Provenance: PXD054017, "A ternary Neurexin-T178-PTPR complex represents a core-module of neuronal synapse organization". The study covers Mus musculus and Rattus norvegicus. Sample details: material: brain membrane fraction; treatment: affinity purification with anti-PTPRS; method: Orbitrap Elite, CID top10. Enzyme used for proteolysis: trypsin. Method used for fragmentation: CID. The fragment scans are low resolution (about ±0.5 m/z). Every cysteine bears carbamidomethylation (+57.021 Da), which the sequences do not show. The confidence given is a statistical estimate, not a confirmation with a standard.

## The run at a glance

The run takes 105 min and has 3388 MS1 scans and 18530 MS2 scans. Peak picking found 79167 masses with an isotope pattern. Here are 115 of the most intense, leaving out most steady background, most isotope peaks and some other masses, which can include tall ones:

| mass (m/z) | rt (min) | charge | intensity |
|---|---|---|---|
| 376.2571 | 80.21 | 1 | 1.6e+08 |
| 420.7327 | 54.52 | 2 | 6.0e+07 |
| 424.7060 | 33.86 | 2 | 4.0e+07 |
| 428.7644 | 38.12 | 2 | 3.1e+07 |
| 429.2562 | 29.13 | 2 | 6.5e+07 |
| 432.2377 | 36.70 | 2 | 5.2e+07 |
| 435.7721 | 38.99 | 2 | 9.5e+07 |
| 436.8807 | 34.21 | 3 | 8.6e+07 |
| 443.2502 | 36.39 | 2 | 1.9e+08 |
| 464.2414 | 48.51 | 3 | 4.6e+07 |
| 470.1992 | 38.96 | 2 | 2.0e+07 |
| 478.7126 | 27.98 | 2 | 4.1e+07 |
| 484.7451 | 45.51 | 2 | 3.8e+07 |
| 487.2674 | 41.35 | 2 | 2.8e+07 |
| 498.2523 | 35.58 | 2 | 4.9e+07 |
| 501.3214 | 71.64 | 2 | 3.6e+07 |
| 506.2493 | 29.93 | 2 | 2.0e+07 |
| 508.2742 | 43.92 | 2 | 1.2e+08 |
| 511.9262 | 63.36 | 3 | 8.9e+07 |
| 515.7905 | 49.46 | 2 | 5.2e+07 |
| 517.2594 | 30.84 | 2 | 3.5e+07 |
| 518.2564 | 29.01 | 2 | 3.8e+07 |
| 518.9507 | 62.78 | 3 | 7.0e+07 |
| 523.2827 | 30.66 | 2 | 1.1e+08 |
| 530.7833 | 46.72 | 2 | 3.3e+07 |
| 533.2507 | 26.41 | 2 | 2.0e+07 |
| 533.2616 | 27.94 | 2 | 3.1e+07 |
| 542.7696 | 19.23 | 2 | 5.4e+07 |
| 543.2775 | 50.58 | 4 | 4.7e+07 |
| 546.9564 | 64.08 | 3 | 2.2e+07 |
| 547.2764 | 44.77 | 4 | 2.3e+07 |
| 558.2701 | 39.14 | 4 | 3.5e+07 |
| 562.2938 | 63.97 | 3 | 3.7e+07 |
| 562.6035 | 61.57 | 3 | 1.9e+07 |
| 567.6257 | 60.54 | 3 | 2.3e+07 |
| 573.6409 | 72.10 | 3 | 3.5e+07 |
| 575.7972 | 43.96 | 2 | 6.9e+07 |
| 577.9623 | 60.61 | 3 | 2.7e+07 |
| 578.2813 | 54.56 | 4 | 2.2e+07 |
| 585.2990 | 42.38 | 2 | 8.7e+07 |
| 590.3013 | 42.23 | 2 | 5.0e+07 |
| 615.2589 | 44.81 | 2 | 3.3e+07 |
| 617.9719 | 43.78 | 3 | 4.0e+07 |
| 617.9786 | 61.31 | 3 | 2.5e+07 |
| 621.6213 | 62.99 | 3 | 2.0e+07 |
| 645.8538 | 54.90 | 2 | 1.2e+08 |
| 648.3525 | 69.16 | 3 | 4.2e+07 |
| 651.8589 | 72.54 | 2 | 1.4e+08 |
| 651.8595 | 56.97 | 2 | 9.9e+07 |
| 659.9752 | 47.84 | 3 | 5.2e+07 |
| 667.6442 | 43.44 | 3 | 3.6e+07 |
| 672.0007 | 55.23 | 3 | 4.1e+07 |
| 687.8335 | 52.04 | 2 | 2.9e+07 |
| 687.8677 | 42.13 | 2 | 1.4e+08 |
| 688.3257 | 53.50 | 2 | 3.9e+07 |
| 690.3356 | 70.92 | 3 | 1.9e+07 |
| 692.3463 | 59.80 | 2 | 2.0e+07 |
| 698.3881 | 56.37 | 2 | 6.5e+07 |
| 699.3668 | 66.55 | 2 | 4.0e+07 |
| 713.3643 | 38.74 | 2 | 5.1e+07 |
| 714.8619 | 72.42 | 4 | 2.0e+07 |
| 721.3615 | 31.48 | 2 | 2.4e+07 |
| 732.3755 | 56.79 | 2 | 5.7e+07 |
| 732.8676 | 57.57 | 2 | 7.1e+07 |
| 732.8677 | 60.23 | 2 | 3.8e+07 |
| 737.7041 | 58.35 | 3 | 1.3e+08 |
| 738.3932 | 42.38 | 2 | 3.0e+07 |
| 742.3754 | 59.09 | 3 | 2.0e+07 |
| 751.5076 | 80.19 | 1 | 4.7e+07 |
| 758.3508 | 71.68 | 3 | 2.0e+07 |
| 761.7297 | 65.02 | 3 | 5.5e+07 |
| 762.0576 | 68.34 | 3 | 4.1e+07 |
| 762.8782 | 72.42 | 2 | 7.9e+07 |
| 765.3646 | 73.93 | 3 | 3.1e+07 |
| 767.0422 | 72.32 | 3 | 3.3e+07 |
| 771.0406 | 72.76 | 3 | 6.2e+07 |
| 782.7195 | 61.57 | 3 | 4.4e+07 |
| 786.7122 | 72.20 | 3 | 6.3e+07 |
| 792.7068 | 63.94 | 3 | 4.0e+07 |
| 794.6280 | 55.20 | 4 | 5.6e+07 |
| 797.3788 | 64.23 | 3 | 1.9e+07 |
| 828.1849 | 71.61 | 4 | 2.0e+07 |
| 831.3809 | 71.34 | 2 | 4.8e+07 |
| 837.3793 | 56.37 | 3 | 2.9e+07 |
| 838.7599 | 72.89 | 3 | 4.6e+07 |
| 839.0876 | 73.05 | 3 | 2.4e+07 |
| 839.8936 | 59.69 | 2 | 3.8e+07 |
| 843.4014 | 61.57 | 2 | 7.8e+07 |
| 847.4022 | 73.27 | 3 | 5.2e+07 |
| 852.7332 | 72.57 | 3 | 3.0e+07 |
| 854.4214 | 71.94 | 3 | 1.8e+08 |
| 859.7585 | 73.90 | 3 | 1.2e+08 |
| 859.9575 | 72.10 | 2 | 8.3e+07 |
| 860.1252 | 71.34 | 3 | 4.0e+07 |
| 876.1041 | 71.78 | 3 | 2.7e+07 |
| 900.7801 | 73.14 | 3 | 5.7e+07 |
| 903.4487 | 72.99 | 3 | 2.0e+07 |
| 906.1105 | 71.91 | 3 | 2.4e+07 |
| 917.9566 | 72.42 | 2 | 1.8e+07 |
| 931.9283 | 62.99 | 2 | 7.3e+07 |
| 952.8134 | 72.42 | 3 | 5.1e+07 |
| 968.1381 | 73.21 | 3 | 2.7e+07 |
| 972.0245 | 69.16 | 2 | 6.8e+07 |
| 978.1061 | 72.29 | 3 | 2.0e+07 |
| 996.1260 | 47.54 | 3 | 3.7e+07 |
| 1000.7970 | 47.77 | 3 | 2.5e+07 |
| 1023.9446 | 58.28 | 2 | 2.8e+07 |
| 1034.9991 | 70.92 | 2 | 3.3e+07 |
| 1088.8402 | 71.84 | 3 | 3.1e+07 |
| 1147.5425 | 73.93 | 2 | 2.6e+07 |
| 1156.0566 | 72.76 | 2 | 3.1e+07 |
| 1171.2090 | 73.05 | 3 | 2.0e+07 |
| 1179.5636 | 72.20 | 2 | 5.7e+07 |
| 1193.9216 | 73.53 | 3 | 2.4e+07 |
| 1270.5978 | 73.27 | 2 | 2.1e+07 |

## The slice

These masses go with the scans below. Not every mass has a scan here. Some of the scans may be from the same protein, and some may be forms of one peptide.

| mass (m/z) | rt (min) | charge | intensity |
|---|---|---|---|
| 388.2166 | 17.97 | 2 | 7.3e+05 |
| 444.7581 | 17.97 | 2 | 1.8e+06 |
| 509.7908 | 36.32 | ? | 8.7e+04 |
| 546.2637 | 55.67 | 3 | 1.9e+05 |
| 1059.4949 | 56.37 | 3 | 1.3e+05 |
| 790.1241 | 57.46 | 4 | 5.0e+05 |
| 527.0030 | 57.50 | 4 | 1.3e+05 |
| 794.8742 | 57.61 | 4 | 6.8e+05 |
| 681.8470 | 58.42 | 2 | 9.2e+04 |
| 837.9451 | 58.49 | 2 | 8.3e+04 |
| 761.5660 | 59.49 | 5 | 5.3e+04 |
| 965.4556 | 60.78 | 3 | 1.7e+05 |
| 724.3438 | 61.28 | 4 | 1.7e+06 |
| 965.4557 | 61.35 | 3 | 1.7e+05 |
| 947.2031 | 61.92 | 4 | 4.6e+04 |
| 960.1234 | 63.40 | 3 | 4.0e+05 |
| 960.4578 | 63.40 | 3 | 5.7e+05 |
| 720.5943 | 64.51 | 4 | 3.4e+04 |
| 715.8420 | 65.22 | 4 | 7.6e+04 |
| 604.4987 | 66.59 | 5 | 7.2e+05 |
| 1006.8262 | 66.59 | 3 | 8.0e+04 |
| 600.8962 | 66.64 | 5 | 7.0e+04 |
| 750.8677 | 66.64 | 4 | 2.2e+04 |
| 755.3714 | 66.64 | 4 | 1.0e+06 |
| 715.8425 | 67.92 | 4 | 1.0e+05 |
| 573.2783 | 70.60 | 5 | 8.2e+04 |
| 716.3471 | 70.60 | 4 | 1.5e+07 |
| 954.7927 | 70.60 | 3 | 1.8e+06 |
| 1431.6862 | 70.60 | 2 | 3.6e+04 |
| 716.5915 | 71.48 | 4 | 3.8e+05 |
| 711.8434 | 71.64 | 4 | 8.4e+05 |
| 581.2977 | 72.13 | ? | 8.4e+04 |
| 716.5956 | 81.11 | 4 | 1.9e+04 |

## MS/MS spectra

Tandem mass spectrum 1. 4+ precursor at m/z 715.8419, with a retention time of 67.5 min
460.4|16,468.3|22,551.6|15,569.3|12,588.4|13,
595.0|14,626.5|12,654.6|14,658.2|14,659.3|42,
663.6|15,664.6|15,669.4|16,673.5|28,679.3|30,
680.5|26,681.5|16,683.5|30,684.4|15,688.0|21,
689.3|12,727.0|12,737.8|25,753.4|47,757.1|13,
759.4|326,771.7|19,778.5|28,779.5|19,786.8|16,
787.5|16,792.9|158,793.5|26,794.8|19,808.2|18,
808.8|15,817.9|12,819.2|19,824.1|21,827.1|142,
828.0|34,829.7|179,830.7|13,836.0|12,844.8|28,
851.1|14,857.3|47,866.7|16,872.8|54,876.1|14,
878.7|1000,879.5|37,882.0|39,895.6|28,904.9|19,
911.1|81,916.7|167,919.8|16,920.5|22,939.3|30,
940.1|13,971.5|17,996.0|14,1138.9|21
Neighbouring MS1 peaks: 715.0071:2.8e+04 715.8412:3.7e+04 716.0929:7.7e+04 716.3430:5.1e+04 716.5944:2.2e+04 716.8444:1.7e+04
Match: INFQT[Dehydrated]PGMLSHPPIPITDMAEHM[Oxidation]ER (45%); INFQT[Dehydrated]PGMLSHPPIPITDM[Oxidation]AEHMER (20%); INFQTPGMLS[Dehydrated]HPPIPITDMAEHM[Oxidation]ER (10%); anything else (25%)
From: Receptor-type tyrosine-protein phosphatase S (Ptprs, B0V2N1, Mus musculus), if the peptide is right
Interpreted peaks for the leading candidate:
| m/z | ion |
|---|---|
| 673.5 | y11++ |
| 778.5 | y13++ +PI |
| 827.1 | y14++ +P |
| 895.6 | y15++ +H |
| 759.4 | y20+++ |
| 829.7 | y22+++ +QT[Dehydrated] |
| 878.7 | y23+++ +F |
| 916.7 | y24+++ +N |
| 683.5 | b6 |
| 684.4 | b6 13C |

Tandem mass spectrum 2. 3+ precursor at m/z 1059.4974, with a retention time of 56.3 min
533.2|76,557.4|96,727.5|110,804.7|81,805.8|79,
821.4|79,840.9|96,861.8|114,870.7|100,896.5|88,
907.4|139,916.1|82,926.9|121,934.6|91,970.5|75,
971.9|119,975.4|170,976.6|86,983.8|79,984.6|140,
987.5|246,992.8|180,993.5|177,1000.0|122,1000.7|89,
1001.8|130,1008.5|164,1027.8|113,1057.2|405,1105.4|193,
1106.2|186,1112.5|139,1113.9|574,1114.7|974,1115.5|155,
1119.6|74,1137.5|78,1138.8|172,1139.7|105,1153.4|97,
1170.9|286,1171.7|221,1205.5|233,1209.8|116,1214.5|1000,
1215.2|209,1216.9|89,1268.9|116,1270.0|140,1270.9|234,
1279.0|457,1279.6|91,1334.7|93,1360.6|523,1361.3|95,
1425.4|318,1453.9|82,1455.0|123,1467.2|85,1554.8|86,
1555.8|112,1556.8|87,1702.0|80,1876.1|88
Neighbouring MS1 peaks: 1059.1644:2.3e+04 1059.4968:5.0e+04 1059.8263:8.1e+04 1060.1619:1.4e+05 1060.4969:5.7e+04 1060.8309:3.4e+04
Match: LSQEYESIDPGQQFTWEHSN[Deamidated]LEANKPK (55%); LSQEYESIDPGQQFTWEHSNLEAN[Deamidated]KPK (20%); anything else (25%)
From: Receptor-type tyrosine-protein phosphatase S (Ptprs, B0V2N1, Mus musculus), if the peptide is right
Interpreted peaks for the leading candidate:
| m/z | ion |
|---|---|
| 557.4 | y5 |
| 1138.8 | y10 |
| 1453.9 | y12 +WE |
| 727.5 | y12++ |
| 1554.8 | y13 +T |
| 1702.0 | y14 +F |
| 1008.5 | y17++ +GQQ |
| 1113.9 | y19++ +DP |
| 1170.9 | y20++ +I |
| 1214.5 | y21++ +S |
| 1279.0 | y22++ +E |
| 533.2 | b9++ |
| 1467.2 | b25++ |
| 896.5 | y8-H2O |
| 984.6 | y9-NH3 |
| 970.5 | y16-H2O++ |
| 1139.7 | y10 13C |

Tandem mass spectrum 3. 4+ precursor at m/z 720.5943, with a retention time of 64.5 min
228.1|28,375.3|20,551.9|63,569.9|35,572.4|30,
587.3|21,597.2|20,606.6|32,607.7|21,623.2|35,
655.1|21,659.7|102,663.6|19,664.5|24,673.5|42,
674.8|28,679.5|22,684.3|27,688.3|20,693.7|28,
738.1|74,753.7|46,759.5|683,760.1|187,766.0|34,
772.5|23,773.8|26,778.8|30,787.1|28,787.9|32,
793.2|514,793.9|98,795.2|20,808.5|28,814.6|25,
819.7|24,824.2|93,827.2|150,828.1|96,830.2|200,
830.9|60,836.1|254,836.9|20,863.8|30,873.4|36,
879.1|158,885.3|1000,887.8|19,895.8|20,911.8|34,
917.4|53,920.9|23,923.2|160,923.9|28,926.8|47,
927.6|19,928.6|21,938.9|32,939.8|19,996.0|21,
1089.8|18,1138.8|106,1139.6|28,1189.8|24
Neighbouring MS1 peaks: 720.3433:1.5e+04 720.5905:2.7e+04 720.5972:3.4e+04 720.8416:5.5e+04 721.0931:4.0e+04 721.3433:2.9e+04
Match: INFQTPGMLSHPPIPITDMAEHM[Oxidation]ER selected as M+1 (60%); INFQ[Deamidated]TPGMLSHPPIPITDM[Oxidation]AEHMER (15%); anything else (25%)
From: Receptor-type tyrosine-protein phosphatase S (Ptprs, B0V2N1, Mus musculus), if the peptide is right
Interpreted peaks for the leading candidate:
| m/z | ion |
|---|---|
| 827.2 | y14++ |
| 938.9 | y16++ +SH |
| 759.5 | y20+++ |
| 793.2 | y21+++ +T |
| 228.1 | b2 +IN |
| 375.3 | b3 +F |
| 923.2 | b17++ |
| 587.3 | b5-NH3 |
| 684.3 | b6-NH3 |

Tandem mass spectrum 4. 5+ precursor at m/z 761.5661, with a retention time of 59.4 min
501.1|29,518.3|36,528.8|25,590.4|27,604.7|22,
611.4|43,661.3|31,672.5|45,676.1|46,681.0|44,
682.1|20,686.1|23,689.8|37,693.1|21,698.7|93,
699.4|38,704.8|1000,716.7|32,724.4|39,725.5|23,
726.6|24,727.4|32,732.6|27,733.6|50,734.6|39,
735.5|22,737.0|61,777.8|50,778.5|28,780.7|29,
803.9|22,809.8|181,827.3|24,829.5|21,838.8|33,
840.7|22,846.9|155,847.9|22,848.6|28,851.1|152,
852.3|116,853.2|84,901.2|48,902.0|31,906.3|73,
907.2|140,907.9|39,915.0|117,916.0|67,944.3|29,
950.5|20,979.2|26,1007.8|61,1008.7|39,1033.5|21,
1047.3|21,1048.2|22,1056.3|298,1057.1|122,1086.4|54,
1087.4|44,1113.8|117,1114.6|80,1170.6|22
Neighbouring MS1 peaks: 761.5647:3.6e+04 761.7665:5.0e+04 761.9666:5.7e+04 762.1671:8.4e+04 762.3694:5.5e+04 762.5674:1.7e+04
Match: ANDSLKLSQEYESIDPGQQFTWEHSNLEANKPK (90%)
From: Receptor-type tyrosine-protein phosphatase S (Ptprs, B0V2N1, Mus musculus)
Interpreted peaks:
| m/z | ion |
|---|---|
| 851.1 | y14++ |
| 915.0 | y15++ +Q |
| 1056.3 | y18++ +PGQ |
| 704.8 | y18+++ |
| 1113.8 | y19++ +D |
| 809.8 | y21+++ +SI |
| 907.2 | y23+++ +YE |
| 829.5 | b8 |

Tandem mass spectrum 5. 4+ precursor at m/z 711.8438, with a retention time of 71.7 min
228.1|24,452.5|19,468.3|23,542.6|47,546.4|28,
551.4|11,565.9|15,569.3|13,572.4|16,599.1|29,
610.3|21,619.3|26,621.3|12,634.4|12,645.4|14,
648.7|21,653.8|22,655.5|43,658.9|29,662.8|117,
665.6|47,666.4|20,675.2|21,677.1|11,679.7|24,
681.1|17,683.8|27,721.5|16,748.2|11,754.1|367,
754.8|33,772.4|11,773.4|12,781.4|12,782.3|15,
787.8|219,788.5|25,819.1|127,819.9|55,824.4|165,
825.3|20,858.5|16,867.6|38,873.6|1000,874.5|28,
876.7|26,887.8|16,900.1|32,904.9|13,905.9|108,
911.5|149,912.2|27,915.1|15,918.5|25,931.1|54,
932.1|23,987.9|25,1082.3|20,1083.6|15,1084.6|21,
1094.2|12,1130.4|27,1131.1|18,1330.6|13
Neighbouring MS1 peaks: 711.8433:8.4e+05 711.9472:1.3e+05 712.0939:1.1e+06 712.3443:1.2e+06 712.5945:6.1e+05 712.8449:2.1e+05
Match: INFQT[Dehydrated]PGMLSHPPIPITDMAEHMER (75%); anything else (25%)
From: Receptor-type tyrosine-protein phosphatase S (Ptprs, B0V2N1, Mus musculus), if the peptide is right
Interpreted peaks:
| m/z | ion |
|---|---|
| 819.1 | y14++ |
| 546.4 | y14+++ |
| 931.1 | y16++ +SH |
| 658.9 | y17+++ +L |
| 754.1 | y20+++ +PGM |
| 824.4 | y22+++ +QT[Dehydrated] |
| 873.6 | y23+++ +F |
| 911.5 | y24+++ +N |
| 228.1 | b2 +IN |
| 905.9 | b17-NH3++ or y24-NH3+++ |

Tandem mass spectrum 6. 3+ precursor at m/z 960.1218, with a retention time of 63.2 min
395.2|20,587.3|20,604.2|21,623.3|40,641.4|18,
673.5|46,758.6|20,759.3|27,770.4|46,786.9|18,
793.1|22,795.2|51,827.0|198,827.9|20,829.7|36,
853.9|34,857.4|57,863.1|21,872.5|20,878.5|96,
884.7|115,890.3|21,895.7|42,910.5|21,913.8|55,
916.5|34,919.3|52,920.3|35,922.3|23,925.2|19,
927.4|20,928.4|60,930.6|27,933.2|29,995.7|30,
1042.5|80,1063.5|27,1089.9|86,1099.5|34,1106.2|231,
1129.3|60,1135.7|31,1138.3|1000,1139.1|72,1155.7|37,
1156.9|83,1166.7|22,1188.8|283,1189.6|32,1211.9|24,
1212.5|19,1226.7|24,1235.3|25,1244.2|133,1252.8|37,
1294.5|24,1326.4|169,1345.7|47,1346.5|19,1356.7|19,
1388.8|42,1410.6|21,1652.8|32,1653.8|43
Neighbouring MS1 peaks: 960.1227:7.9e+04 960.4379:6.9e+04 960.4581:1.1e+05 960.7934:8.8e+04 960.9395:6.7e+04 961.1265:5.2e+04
Match: INFQTPGMLSHPPIPITDMAEHM[Oxidation]ER (45%); INFQTPGMLSHPPIPITDM[Oxidation]AEHMER (40%)
From: Receptor-type tyrosine-protein phosphatase S (Ptprs, B0V2N1, Mus musculus)
Interpreted peaks for the leading candidate:
| m/z | ion |
|---|---|
| 1135.7 | y9 |
| 1345.7 | y11 +PI |
| 1652.8 | y14 +PPI |
| 827.0 | y14++ |
| 895.7 | y15++ +H |
| 995.7 | y17++ +LS |
| 1089.9 | y19++ +GM |
| 1138.3 | y20++ +P |
| 1188.8 | y21++ +T |
| 1252.8 | y22++ +Q |
| 1326.4 | y23++ +F |
| 884.7 | y23+++ |
| 604.2 | b5 |
| 1226.7 | b11 |
| 770.4 | y6-H2O |
| 878.5 | y23-H2O+++ |
| 587.3 | b5-NH3 |
| 1346.5 | y11 13C |

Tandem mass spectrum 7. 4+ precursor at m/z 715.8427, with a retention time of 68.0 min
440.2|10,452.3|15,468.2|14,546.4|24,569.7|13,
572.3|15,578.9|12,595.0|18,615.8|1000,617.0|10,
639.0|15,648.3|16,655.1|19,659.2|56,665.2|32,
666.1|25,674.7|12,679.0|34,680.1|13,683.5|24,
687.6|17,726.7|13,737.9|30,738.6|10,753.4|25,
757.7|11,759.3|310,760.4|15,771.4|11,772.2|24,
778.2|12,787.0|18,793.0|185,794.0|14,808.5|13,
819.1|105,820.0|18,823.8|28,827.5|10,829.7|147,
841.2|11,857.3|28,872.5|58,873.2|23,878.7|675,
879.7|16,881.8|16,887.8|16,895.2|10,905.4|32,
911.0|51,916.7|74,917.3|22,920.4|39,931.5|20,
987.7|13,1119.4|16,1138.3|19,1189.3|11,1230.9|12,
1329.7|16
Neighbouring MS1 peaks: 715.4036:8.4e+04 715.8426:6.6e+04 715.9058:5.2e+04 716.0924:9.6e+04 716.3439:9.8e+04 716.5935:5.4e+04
Match: INFQT[Dehydrated]PGM[Oxidation]LSHPPIPITDMAEHMER (40%); INFQTPGM[Oxidation]LS[Dehydrated]HPPIPITDMAEHMER (30%); INFQT[Dehydrated]P[Oxidation]GMLSHPPIPITDMAEHMER (10%); anything else (20%)
From: Receptor-type tyrosine-protein phosphatase S (Ptprs, B0V2N1, Mus musculus), if the peptide is right
Interpreted peaks for the leading candidate:
| m/z | ion |
|---|---|
| 772.2 | y6 |
| 819.1 | y14++ |
| 546.4 | y14+++ |
| 759.3 | y20+++ |
| 829.7 | y22+++ +QT[Dehydrated] |
| 878.7 | y23+++ +F |
| 916.7 | y24+++ +N |
| 683.5 | b6 |

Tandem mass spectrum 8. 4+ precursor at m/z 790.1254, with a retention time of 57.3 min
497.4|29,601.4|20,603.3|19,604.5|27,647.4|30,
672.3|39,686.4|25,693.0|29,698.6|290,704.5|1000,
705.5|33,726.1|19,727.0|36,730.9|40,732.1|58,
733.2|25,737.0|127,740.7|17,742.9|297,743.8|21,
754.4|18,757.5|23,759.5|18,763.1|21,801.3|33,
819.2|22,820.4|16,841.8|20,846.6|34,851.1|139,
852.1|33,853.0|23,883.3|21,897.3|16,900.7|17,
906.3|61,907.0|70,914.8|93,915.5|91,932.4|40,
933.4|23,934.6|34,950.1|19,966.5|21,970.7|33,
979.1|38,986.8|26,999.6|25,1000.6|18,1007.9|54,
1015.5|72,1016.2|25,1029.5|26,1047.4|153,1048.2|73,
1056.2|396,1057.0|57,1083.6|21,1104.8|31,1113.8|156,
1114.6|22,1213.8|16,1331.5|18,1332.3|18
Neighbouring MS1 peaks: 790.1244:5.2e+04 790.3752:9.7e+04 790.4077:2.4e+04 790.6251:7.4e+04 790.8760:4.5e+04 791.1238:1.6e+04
Match: LS[Dehydrated]QEYESIDPGQQFTWEHSNLEANKPK (30%); LSQE[Dehydrated]YESIDPGQQFTWEHSNLEANKPK (25%); LSQEYE[Dehydrated]SIDPGQQFTWEHSNLEANKPK (15%); LSQEYES[Dehydrated]IDPGQQFTWEHSNLEANKPK (10%); anything else (20%)
From: Receptor-type tyrosine-protein phosphatase S (Ptprs, B0V2N1, Mus musculus)
Interpreted peaks for the leading candidate:
| m/z | ion |
|---|---|
| 686.4 | y6 |
| 851.1 | y14++ |
| 914.8 | y15++ +Q |
| 979.1 | y16++ +Q |
| 1056.2 | y18++ +PG |
| 704.5 | y18+++ |
| 1113.8 | y19++ +D |
| 742.9 | y19+++ |
| 732.1 | b6 |
| 819.2 | b7 +S |
| 932.4 | b8 +I |
| 1047.4 | b9 +D |
| 801.3 | b7-H2O |
| 698.6 | y18-H2O+++ or y18-NH3+++ |
| 737.0 | y19-H2O+++ or y19-NH3+++ |
| 733.2 | b6 13C |
| 933.4 | b8 13C |
| 1048.2 | b9 13C |

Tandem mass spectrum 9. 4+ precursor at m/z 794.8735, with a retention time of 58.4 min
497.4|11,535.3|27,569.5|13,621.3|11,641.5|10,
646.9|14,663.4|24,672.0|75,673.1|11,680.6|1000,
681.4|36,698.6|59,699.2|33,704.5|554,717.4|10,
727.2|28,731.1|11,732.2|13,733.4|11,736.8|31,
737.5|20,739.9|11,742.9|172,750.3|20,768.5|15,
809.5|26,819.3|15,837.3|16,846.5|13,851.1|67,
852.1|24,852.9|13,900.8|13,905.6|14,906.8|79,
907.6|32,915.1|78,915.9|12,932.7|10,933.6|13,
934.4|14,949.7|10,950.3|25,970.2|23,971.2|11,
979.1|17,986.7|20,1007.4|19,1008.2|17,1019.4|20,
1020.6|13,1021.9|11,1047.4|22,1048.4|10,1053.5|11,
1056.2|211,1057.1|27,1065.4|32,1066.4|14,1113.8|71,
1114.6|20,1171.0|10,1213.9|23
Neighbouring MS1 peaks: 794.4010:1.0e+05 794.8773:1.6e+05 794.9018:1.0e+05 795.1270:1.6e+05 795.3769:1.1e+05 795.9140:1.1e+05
Match: LSQEYESIDPGQ[Deamidated]QFTWEHSNLEANKPK (35%); LSQEYESIDPGQQ[Deamidated]FTWEHSNLEANKPK (25%); LSQEYESIDPGQQFTWEHSNLEAN[Deamidated]KPK (10%); LSQEYESIDPGQQFTWEHSN[Deamidated]LEANKPK (10%); anything else (20%)
From: Receptor-type tyrosine-protein phosphatase S (Ptprs, B0V2N1, Mus musculus)
Interpreted peaks for the leading candidate:
| m/z | ion |
|---|---|
| 851.1 | y14++ |
| 915.1 | y15++ +Q |
| 1056.2 | y18++ +PGQ[Deamidated] |
| 704.5 | y18+++ |
| 742.9 | y19+++ +D |
| 1065.4 | b9 |
| 1066.4 | b9 13C |

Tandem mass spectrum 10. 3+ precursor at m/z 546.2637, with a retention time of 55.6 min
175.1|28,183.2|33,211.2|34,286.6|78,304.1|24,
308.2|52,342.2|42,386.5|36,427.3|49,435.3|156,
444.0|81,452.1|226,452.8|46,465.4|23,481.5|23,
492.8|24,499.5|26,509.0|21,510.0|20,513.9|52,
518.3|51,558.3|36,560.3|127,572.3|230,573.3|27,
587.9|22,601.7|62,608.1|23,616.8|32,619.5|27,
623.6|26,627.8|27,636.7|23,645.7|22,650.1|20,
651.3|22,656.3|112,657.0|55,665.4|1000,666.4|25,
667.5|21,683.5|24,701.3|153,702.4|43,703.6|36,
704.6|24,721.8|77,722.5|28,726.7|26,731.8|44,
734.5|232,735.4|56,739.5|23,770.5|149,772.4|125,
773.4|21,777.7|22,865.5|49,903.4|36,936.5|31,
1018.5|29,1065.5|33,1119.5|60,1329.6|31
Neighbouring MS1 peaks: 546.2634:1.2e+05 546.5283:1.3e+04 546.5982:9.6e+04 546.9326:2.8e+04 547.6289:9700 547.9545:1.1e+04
Match: PPIPITDMAEHMER (99%)
From: Receptor-type tyrosine-protein phosphatase S (Ptprs, B0V2N1, Mus musculus)
Interpreted peaks:
| m/z | ion |
|---|---|
| 175.1 | y1 +R |
| 304.1 | y2 +E |
| 435.3 | y3 +M |
| 572.3 | y4 +H |
| 286.6 | y4++ |
| 701.3 | y5 +E |
| 772.4 | y6 +A |
| 903.4 | y7 +M |
| 452.1 | y7++ |
| 1018.5 | y8 +D |
| 1119.5 | y9 +T |
| 560.3 | y9++ |
| 616.8 | y10++ +I |
| 1329.6 | y11 +P |
| 665.4 | y11++ |
| 721.8 | y12++ +I |
| 770.5 | y13++ +P |
| 308.2 | b3 +PPI |
| 619.5 | b6 +PIT |
| 734.5 | b7 +D |
| 865.5 | b8 +M |
| 936.5 | b9 +A |
| 1065.5 | b10 +E |
| 601.7 | b11++ +H |
| 731.8 | b13++ +ME |
| 656.3 | y11-H2O++ |
| 444.0 | y11+++ or y7-NH3++ |
| 573.3 | y4 13C |
| 702.4 | y5 13C |
| 735.4 | b7 13C |
| 773.4 | y6 13C |

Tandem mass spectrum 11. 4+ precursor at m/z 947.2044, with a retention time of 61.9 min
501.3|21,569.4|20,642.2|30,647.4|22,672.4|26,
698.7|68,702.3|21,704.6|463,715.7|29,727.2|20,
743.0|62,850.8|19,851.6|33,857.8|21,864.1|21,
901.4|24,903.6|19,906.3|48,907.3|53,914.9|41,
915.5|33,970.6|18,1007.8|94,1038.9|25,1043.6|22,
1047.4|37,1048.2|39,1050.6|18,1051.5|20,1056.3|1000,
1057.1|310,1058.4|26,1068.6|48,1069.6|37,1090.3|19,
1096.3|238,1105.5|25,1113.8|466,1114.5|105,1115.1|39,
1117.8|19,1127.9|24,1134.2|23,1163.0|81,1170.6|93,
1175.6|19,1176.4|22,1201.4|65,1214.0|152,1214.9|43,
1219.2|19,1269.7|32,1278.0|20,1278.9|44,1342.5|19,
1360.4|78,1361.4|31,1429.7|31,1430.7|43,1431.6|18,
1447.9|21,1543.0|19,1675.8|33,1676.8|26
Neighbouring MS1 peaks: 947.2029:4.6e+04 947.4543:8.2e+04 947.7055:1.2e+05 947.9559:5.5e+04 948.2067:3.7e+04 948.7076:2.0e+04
Match: ANDSLKLS[Dehydrated]QEYESIDPGQQFTWEHSNLEANKPK (15%); ANDSLKLSQE[Dehydrated]YESIDPGQQFTWEHSNLEANKPK (10%); anything else (75%)
From: Receptor-type tyrosine-protein phosphatase S (Ptprs, B0V2N1, Mus musculus), if the peptide is right
Interpreted peaks for the leading candidate:
| m/z | ion |
|---|---|
| 1007.8 | y17++ |
| 1056.3 | y18++ +P |
| 704.6 | y18+++ |
| 1113.8 | y19++ +D |
| 1170.6 | y20++ +I |
| 1096.3 | y28+++ |
| 1163.0 | y30+++ +SL |
| 501.3 | b5 |
| 1068.6 | b10 |
| 1447.9 | b13 +YES |
| 1675.8 | b15 +ID |
| 1043.6 | b19++ |
| 1429.7 | b13-H2O |
| 1430.7 | b13-NH3 |
| 1214.0 | y21++ or b32+++ |
| 1069.6 | b10 13C |
| 1431.6 | b13-NH3 13C |
| 1676.8 | b15 13C |

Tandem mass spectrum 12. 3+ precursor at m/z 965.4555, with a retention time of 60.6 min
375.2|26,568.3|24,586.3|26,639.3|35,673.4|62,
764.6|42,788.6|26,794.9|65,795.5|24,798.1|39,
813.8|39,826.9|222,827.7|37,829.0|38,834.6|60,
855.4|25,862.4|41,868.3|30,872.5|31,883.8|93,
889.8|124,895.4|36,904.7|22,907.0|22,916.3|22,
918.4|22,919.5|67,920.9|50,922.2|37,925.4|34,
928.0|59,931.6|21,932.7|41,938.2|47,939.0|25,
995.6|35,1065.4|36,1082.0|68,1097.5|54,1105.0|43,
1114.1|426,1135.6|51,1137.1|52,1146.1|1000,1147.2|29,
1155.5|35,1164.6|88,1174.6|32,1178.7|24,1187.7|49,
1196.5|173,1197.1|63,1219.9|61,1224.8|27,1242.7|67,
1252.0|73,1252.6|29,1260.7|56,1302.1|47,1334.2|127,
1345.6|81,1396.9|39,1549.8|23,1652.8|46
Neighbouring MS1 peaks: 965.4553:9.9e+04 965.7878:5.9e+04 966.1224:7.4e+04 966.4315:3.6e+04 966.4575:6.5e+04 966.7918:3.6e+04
Match: INFQTPGM[Oxidation]LSHPPIPITDMAEHM[Oxidation]ER (70%); INFQTPGM[Oxidation]LSHPPIPITDM[Oxidation]AEHMER (30%)
From: Receptor-type tyrosine-protein phosphatase S (Ptprs, B0V2N1, Mus musculus)
Interpreted peaks for the leading candidate:
| m/z | ion |
|---|---|
| 788.6 | y6 |
| 919.5 | y7 +M |
| 1135.6 | y9 +TD |
| 568.3 | y9++ |
| 1345.6 | y11 +PI |
| 1652.8 | y14 +PPI |
| 826.9 | y14++ |
| 895.4 | y15++ +H |
| 995.6 | y17++ +LS |
| 1097.5 | y19++ +GM[Oxidation] |
| 1146.1 | y20++ +P |
| 1196.5 | y21++ +T |
| 1260.7 | y22++ +Q |
| 1334.2 | y23++ +F |
| 889.8 | y23+++ |
| 375.2 | b3 +INF |
| 1242.7 | b11 |
| 1549.8 | b14 +PPI |
| 883.8 | y23-H2O+++ |
| 586.3 | b5-H2O |

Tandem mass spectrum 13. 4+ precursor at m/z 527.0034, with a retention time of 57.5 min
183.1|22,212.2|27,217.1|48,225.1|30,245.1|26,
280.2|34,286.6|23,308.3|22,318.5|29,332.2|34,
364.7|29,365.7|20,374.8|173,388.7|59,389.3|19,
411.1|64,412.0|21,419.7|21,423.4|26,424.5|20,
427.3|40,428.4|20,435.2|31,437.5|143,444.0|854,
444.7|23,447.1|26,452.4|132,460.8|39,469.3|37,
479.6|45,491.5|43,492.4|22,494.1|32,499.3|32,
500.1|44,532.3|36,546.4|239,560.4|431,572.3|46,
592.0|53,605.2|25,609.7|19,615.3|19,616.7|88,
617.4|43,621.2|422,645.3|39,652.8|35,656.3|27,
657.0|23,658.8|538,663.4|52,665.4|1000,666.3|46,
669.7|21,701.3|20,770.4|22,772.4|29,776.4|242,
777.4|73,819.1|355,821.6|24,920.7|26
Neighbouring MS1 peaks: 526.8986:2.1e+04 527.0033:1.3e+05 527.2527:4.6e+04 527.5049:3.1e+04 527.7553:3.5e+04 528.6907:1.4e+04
Against scan 10, this peptide measures about 468.22 Da heavier. Shared peaks include scan 10's y4, y5, y6, y7++, y9++, y10++, y11++ and y13++. Shifted by that mass: that scan's b3 to 776.4 (b7 here).
Match: MLSHPPIPITDMAEHMER (99%)
From: Receptor-type tyrosine-protein phosphatase S (Ptprs, B0V2N1, Mus musculus)
Interpreted peaks:
| m/z | ion |
|---|---|
| 435.2 | y3 +MER |
| 572.3 | y4 +H |
| 701.3 | y5 +E |
| 772.4 | y6 +A |
| 452.4 | y7++ +M |
| 560.4 | y9++ +TD |
| 616.7 | y10++ +I |
| 665.4 | y11++ +P |
| 444.0 | y11+++ |
| 770.4 | y13++ +PI |
| 819.1 | y14++ +P |
| 546.4 | y14+++ |
| 621.2 | y16+++ +SH |
| 658.8 | y17+++ +L |
| 245.1 | b2 +ML |
| 469.3 | b4 +SH |
| 663.4 | b6 +PP |
| 776.4 | b7 +I |
| 437.5 | b8++ +P |
| 645.3 | b6-H2O |
| 217.1 | a2 |
| 777.4 | b7 13C |

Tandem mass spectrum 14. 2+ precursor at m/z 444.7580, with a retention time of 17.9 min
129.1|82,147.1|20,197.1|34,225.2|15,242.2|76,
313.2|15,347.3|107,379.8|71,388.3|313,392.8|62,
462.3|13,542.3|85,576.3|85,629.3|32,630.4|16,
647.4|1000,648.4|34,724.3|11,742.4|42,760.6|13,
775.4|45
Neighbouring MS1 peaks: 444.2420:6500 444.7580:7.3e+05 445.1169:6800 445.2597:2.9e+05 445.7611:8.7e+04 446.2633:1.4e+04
Match: LKANDSLK (99%)
From: Receptor-type tyrosine-protein phosphatase S (Ptprs, B0V2N1, Mus musculus)
Interpreted peaks:
| m/z | ion |
|---|---|
| 147.1 | y1 +K |
| 347.3 | y3 +SL |
| 462.3 | y4 +D |
| 576.3 | y5 +N |
| 647.4 | y6 +A |
| 775.4 | y7 +K |
| 388.3 | y7++ |
| 313.2 | b3 +LKA |
| 542.3 | b5 +ND |
| 742.4 | b7 +SL |
| 129.1 | y1-H2O |
| 225.2 | b2-NH3 |
| 724.3 | b7-H2O |
| 648.4 | y6 13C |

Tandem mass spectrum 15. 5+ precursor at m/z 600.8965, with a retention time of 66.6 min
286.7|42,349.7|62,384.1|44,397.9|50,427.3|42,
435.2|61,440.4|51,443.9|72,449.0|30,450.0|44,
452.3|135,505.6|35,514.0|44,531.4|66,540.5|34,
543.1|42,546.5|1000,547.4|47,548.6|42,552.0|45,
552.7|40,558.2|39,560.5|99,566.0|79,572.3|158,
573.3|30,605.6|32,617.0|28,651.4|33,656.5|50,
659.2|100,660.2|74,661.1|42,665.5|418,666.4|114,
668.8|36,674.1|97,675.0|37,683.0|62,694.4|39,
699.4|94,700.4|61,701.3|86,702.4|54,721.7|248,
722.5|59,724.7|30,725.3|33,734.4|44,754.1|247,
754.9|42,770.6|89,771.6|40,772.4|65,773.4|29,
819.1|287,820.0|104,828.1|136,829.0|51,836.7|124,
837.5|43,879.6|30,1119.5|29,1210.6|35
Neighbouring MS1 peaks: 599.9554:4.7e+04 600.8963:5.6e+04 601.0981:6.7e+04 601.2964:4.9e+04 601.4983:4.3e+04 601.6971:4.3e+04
Against scan 13, this peptide measures about 895.46 Da heavier. The peaks in common include scan 13's y5, y6, y7++, y9++, y11++, y13++, y14++ and y14+++.
Match: RINFQT[Dehydrated]PGMLSHPPIPITDMAEHMER (85%); anything else (15%)
From: Receptor-type tyrosine-protein phosphatase S (Ptprs, B0V2N1, Mus musculus)
Interpreted peaks:
| m/z | ion |
|---|---|
| 435.2 | y3 +MER |
| 572.3 | y4 +H |
| 701.3 | y5 +E |
| 772.4 | y6 +A |
| 452.3 | y7++ +M |
| 1119.5 | y9 +TD |
| 560.5 | y9++ |
| 665.5 | y11++ +PI |
| 770.6 | y13++ +PI |
| 819.1 | y14++ +P |
| 546.5 | y14+++ |
| 754.1 | y20+++ |
| 531.4 | b4 |
| 836.7 | b15++ |
| 1210.6 | b11-NH3 |
| 721.7 | y19+++ or y12++ |
| 573.3 | y4 13C |
| 773.4 | y6 13C |

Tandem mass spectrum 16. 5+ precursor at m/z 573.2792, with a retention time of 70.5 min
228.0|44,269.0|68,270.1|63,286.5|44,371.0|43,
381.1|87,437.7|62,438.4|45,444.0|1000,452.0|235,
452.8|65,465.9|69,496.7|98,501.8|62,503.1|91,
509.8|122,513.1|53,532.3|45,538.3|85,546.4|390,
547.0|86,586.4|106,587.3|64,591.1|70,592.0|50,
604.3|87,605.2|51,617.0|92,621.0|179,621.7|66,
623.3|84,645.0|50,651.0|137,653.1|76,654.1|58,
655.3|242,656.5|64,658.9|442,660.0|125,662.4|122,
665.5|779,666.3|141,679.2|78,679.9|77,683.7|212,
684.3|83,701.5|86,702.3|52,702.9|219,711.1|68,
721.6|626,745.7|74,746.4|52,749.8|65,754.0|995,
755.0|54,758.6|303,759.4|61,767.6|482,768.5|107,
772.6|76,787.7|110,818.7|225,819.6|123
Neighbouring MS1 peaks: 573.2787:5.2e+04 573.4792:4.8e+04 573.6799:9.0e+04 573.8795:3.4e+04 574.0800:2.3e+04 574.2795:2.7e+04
Compared with scan 13, the neutral mass is about 757.38 Da heavier. Recurring here: that scan's y10++, y11++, y14+++ and y17+++.
Match: INFQTPGMLSHPPIPITDMAEHMER (99%)
From: Receptor-type tyrosine-protein phosphatase S (Ptprs, B0V2N1, Mus musculus)
Interpreted peaks:
| m/z | ion |
|---|---|
| 509.8 | y8++ |
| 617.0 | y10++ +IT |
| 665.5 | y11++ +P |
| 546.4 | y14+++ +PPI |
| 658.9 | y17+++ +LSH |
| 754.0 | y20+++ +PGM |
| 787.7 | y21+++ +T |
| 228.0 | b2 +IN |
| 503.1 | b4 +FQ |
| 604.3 | b5 +T |
| 662.4 | b12++ |
| 767.6 | b14++ +PI |
| 684.3 | b6-NH3 or y5-NH3 |
| 701.5 | b6 or y5 |
| 721.6 | y19+++ or y12++ |
| 758.6 | b14-H2O++ or b7 |

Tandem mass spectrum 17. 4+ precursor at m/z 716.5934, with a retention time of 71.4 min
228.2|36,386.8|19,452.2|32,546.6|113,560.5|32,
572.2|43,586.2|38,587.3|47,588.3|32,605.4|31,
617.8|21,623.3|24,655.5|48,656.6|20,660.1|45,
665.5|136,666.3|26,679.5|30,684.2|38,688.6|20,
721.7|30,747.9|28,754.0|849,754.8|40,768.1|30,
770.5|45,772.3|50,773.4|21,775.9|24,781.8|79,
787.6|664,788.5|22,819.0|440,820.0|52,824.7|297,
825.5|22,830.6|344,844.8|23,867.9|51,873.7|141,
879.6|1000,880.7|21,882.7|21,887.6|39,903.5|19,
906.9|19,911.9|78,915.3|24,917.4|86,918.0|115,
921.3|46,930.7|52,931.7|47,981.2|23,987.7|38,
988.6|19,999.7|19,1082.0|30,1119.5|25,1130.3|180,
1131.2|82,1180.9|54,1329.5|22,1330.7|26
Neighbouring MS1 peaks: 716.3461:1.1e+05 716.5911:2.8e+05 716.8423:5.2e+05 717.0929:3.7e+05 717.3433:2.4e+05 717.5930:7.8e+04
Against scan 16, this peptide measures about 0.98 Da heavier. Shared peaks include scan 16's b2, b14++, y11++, y14+++, y20+++ and y21+++.
Match: INFQ[Deamidated]TPGMLSHPPIPITDMAEHMER (55%); IN[Deamidated]FQTPGMLSHPPIPITDMAEHMER (30%)
From: Receptor-type tyrosine-protein phosphatase S (Ptprs, B0V2N1, Mus musculus)
Interpreted peaks for the leading candidate:
| m/z | ion |
|---|---|
| 572.2 | y4 |
| 772.3 | y6 +AE |
| 452.2 | y7++ +M |
| 1119.5 | y9 +TD |
| 1329.5 | y11 +PI |
| 665.5 | y11++ |
| 770.5 | y13++ +PI |
| 819.0 | y14++ +P |
| 546.6 | y14+++ |
| 887.6 | y15++ +H |
| 987.7 | y17++ +LS |
| 1130.3 | y20++ +PGM |
| 754.0 | y20+++ |
| 787.6 | y21+++ +T |
| 830.6 | y22+++ +Q[Deamidated] |
| 879.6 | y23+++ +F |
| 917.4 | y24+++ +N |
| 228.2 | b2 +IN |
| 605.4 | b5 +FQ[Deamidated]T |
| 768.1 | b14++ |
| 981.2 | b18++ |
| 824.7 | y22-H2O+++ |
| 587.3 | b5-H2O |
| 773.4 | y6 13C |

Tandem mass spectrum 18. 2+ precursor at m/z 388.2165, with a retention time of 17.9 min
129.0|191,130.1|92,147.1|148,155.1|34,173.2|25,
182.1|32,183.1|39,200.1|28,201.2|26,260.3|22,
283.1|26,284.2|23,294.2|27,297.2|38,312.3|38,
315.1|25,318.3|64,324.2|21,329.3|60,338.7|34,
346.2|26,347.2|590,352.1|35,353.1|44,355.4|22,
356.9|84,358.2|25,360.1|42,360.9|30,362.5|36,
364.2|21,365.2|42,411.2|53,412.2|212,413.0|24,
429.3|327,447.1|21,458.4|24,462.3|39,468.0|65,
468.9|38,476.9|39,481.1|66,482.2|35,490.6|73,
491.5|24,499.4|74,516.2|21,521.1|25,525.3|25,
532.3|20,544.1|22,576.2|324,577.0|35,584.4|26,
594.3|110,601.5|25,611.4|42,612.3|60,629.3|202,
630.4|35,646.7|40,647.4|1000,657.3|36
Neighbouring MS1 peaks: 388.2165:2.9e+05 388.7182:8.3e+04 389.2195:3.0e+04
Compared with scan 14, this peptide measures about 113.08 Da lighter. The two peak together, so the shorter may have broken off the longer in the ion source. Shared peaks include that scan's y1, y3, y4, y5 and y6. Shifted by that mass: scan 14's b3 to 200.1 (b2 here), b5 to 429.3 (b4 here), b7 to 629.3 (b6 here).
Match: KANDSLK (99%)
From: Receptor-type tyrosine-protein phosphatase S (Ptprs, B0V2N1, Mus musculus)
Interpreted peaks:
| m/z | ion |
|---|---|
| 147.1 | y1 +K |
| 260.3 | y2 +L |
| 347.2 | y3 +S |
| 462.3 | y4 +D |
| 576.2 | y5 +N |
| 647.4 | y6 +A |
| 200.1 | b2 +KA |
| 429.3 | b4 +ND |
| 516.2 | b5 +S |
| 629.3 | b6 +L |
| 129.0 | y1-H2O |
| 182.1 | b2-H2O |
| 183.1 | b2-NH3 |
| 297.2 | b3-NH3 |
| 411.2 | b4-H2O |
| 412.2 | b4-NH3 |
| 611.4 | b6-H2O |
| 612.3 | b6-NH3 |
| 413.0 | b4-NH3 13C |
| 577.0 | y5 13C |

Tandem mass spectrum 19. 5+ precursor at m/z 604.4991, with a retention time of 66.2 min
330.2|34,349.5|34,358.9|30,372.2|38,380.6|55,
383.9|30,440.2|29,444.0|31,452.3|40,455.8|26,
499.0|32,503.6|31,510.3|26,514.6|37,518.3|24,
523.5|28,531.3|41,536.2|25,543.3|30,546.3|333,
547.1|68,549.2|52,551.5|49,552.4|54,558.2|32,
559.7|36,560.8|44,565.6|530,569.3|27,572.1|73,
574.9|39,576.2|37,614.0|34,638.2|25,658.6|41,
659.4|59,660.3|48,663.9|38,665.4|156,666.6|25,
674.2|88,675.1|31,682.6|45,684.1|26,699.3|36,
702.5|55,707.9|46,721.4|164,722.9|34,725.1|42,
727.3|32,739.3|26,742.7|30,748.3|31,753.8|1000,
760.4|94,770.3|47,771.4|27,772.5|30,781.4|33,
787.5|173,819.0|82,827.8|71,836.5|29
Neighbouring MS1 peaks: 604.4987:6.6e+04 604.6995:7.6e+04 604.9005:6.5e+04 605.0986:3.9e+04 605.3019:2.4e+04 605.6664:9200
Against scan 15, this peptide measures about 18.01 Da heavier. The peaks in common include scan 15's b4, y11++, y14++, y14+++ and y20+++.
Match: RINFQTPGMLSHPPIPITDMAEHMER (99%)
From: Receptor-type tyrosine-protein phosphatase S (Ptprs, B0V2N1, Mus musculus)
Interpreted peaks:
| m/z | ion |
|---|---|
| 665.4 | y11++ |
| 819.0 | y14++ +PPI |
| 546.3 | y14+++ |
| 721.4 | y19+++ |
| 753.8 | y20+++ +P |
| 787.5 | y21+++ +T |
| 531.3 | b4 |
| 659.4 | b5 +Q |
| 760.4 | b6 +T |

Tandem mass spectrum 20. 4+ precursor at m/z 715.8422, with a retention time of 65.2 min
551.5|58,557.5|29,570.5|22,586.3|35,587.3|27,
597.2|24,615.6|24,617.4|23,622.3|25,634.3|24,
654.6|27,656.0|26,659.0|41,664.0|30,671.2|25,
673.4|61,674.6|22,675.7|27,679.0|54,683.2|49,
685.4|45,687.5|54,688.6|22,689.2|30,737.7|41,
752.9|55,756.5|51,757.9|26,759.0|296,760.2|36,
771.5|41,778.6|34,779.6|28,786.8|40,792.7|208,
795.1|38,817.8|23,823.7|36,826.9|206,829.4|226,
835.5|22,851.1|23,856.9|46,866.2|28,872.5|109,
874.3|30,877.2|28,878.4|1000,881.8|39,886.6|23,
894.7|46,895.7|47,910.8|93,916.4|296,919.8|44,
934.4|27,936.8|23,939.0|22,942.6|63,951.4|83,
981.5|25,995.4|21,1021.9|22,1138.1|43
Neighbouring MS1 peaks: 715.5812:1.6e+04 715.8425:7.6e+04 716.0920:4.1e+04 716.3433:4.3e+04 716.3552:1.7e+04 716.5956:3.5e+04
Match: INFQT[Dehydrated]PGMLSHPPIPITDM[Oxidation]AEHMER (40%); INFQT[Dehydrated]PGMLSHPPIPITDMAEHM[Oxidation]ER (40%); anything else (20%)
From: Receptor-type tyrosine-protein phosphatase S (Ptprs, B0V2N1, Mus musculus), if the peptide is right
Interpreted peaks for the leading candidate:
| m/z | ion |
|---|---|
| 826.9 | y14++ |
| 829.4 | y22+++ |
| 878.4 | y23+++ +F |
| 916.4 | y24+++ +N |
| 586.3 | b5 |
| 872.5 | y23-H2O+++ |
| 910.8 | y24-H2O+++ or y24-NH3+++ |

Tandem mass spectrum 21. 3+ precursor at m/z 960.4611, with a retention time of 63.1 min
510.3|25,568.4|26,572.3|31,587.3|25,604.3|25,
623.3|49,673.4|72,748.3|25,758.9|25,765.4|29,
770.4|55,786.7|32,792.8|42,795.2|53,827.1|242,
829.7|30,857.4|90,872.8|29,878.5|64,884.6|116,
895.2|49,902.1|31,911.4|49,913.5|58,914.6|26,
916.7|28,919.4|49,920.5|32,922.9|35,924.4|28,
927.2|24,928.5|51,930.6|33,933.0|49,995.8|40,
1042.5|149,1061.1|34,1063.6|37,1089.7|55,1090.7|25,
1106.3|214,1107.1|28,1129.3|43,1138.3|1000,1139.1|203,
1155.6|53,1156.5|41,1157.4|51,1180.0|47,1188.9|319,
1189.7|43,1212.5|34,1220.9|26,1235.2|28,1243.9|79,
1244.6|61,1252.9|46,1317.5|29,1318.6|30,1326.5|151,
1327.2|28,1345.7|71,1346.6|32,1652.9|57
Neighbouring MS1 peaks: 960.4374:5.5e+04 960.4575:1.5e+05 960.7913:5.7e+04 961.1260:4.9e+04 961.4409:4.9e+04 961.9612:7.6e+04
Match: INFQTPGMLSHPPIPITDM[Oxidation]AEHMER selected as M+1 (80%); INFQTPGMLSHPPIPITDMAEHM[Oxidation]ER selected as M+1 (15%)
From: Receptor-type tyrosine-protein phosphatase S (Ptprs, B0V2N1, Mus musculus)
Interpreted peaks for the leading candidate:
| m/z | ion |
|---|---|
| 572.3 | y4 |
| 919.4 | y7 +M[Oxidation]AE |
| 1345.7 | y11 |
| 1652.9 | y14 +PPI |
| 827.1 | y14++ |
| 995.8 | y17++ +LSH |
| 1061.1 | y18++ +M |
| 1138.3 | y20++ +PG |
| 1188.9 | y21++ +T |
| 1252.9 | y22++ +Q |
| 1326.5 | y23++ +F |
| 884.6 | y23+++ |
| 604.3 | b5 |
| 872.8 | b16++ |
| 587.3 | b5-NH3 |
| 920.5 | y7 13C |
| 1346.6 | y11 13C |

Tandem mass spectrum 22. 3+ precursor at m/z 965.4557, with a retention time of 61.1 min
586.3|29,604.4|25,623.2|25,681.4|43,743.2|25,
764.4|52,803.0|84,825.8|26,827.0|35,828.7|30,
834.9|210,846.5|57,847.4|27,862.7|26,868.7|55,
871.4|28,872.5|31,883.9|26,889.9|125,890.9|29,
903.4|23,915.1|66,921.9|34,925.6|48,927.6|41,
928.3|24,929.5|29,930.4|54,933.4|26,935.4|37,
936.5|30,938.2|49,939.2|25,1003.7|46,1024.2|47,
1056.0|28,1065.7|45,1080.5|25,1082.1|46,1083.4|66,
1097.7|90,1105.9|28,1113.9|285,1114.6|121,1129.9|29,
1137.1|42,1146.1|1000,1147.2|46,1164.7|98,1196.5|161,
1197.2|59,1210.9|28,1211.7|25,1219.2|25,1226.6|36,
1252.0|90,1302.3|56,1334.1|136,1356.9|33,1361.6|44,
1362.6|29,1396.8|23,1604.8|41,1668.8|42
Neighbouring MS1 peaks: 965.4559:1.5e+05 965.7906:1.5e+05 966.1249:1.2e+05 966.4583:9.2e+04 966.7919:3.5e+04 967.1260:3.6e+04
Match: INFQTPGMLSHPPIPITDM[Oxidation]AEHM[Oxidation]ER (90%)
From: Receptor-type tyrosine-protein phosphatase S (Ptprs, B0V2N1, Mus musculus)
Interpreted peaks:
| m/z | ion |
|---|---|
| 935.4 | y7 |
| 1361.6 | y11 |
| 1668.8 | y14 +PPI |
| 834.9 | y14++ |
| 903.4 | y15++ +H |
| 1003.7 | y17++ +LS |
| 1097.7 | y19++ +GM |
| 1146.1 | y20++ +P |
| 1196.5 | y21++ +T |
| 1334.1 | y23++ +FQ |
| 889.9 | y23+++ |
| 604.4 | b5 |
| 1226.6 | b11 |
| 586.3 | b5-H2O |
| 871.4 | b8-H2O |
| 1252.0 | y22-H2O++ or y22-NH3++ |
| 1362.6 | y11 13C |

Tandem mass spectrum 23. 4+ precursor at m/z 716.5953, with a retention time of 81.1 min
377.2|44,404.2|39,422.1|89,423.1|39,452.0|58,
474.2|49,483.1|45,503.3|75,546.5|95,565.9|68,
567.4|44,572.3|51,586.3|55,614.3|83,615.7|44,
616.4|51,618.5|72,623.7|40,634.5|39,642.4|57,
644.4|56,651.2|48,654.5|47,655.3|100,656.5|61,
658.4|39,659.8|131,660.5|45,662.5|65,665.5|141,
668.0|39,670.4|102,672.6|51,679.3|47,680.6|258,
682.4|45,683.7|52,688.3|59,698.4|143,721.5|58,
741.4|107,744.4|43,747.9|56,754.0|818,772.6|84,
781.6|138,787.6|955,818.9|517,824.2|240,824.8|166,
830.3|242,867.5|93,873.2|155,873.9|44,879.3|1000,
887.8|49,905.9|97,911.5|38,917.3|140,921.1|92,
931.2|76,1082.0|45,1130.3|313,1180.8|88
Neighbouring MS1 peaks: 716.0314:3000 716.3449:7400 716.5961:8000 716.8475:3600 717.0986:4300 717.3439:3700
Match: INFQTPGMLSHPPIPITDMAEHMER selected as M+1 (80%); anything else (20%)
From: Receptor-type tyrosine-protein phosphatase S (Ptprs, B0V2N1, Mus musculus), if the peptide is right
Interpreted peaks:
| m/z | ion |
|---|---|
| 572.3 | y4 |
| 665.5 | y11++ |
| 818.9 | y14++ +PPI |
| 546.5 | y14+++ |
| 931.2 | y16++ +SH |
| 1130.3 | y20++ |
| 754.0 | y20+++ |
| 1180.8 | y21++ +T |
| 787.6 | y21+++ |
| 830.3 | y22+++ +Q |
| 879.3 | y23+++ +F |
| 917.3 | y24+++ +N |
| 503.3 | b4 |
| 614.3 | b11++ |
| 662.5 | b12++ +P |
| 741.4 | b7-NH3 |

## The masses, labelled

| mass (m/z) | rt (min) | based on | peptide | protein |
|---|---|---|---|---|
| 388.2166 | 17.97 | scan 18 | KANDSLK | Ptprs |
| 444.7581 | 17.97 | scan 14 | LKANDSLK | Ptprs |
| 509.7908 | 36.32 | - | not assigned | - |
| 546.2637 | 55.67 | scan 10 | PPIPITDMAEHMER | Ptprs |
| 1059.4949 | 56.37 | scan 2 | LSQEYESIDPGQQFTWEHSN[Deamidated]LEANKPK (uncertain) | Ptprs, if the peptide is right |
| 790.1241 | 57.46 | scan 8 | LS[Dehydrated]QEYESIDPGQQFTWEHSNLEANKPK (site uncertain) | Ptprs |
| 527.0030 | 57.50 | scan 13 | MLSHPPIPITDMAEHMER | Ptprs |
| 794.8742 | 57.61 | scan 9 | LSQEYESIDPGQ[Deamidated]QFTWEHSNLEANKPK (site uncertain) | Ptprs |
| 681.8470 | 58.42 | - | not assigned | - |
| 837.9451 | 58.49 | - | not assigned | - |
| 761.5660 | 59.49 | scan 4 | ANDSLKLSQEYESIDPGQQFTWEHSNLEANKPK | Ptprs |
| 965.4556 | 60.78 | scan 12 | INFQTPGM[Oxidation]LSHPPIPITDMAEHM[Oxidation]ER (site uncertain) | Ptprs |
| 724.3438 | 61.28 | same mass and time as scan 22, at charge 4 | INFQTPGMLSHPPIPITDM[Oxidation]AEHM[Oxidation]ER | Ptprs |
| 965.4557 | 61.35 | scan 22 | INFQTPGMLSHPPIPITDM[Oxidation]AEHM[Oxidation]ER | Ptprs |
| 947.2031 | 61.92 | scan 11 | ANDSLKLS[Dehydrated]QEYESIDPGQQFTWEHSNLEANKPK (only a guess) | Ptprs, if the peptide is right |
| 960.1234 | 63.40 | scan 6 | INFQTPGMLSHPPIPITDMAEHM[Oxidation]ER (site uncertain) | Ptprs |
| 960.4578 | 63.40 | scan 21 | INFQTPGMLSHPPIPITDM[Oxidation]AEHMER selected as M+1 (site uncertain) | Ptprs |
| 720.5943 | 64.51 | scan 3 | INFQTPGMLSHPPIPITDMAEHM[Oxidation]ER selected as M+1 (uncertain) | Ptprs, if the peptide is right |
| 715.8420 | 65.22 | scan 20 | INFQT[Dehydrated]PGMLSHPPIPITDM[Oxidation]AEHMER (only a guess) | Ptprs, if the peptide is right |
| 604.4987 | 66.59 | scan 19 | RINFQTPGMLSHPPIPITDMAEHMER | Ptprs |
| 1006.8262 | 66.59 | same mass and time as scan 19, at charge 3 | RINFQTPGMLSHPPIPITDMAEHMER | Ptprs |
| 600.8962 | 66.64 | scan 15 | RINFQT[Dehydrated]PGMLSHPPIPITDMAEHMER | Ptprs |
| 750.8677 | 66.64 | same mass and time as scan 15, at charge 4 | RINFQT[Dehydrated]PGMLSHPPIPITDMAEHMER | Ptprs |
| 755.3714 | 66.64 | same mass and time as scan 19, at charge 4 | RINFQTPGMLSHPPIPITDMAEHMER | Ptprs |
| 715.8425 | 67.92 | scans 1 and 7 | INFQT[Dehydrated]PGMLSHPPIPITDMAEHM[Oxidation]ER (only a guess) | Ptprs, if the peptide is right |
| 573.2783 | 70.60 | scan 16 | INFQTPGMLSHPPIPITDMAEHMER | Ptprs |
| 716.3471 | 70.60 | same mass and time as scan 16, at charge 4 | INFQTPGMLSHPPIPITDMAEHMER | Ptprs |
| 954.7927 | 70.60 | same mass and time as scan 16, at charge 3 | INFQTPGMLSHPPIPITDMAEHMER | Ptprs |
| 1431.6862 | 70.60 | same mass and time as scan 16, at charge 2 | INFQTPGMLSHPPIPITDMAEHMER | Ptprs |
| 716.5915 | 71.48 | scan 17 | INFQ[Deamidated]TPGMLSHPPIPITDMAEHMER (site uncertain) | Ptprs |
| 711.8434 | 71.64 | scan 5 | INFQT[Dehydrated]PGMLSHPPIPITDMAEHMER (uncertain) | Ptprs, if the peptide is right |
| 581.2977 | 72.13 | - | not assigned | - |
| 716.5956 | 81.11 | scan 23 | INFQTPGMLSHPPIPITDMAEHMER selected as M+1 (uncertain) | Ptprs, if the peptide is right |

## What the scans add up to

- Scans 4, 6, 8, 9, 10, 12, 13, 14, 15, 16, 17, 18, 19, 21 and 22: 8 peptides of Receptor-type tyrosine-protein phosphatase S (Ptprs, B0V2N1, Mus musculus). These scans cover residues 1318-1378 of its 1907 residues. Scans 1, 2, 3, 5, 7, 11, 20 and 23 may belong here too.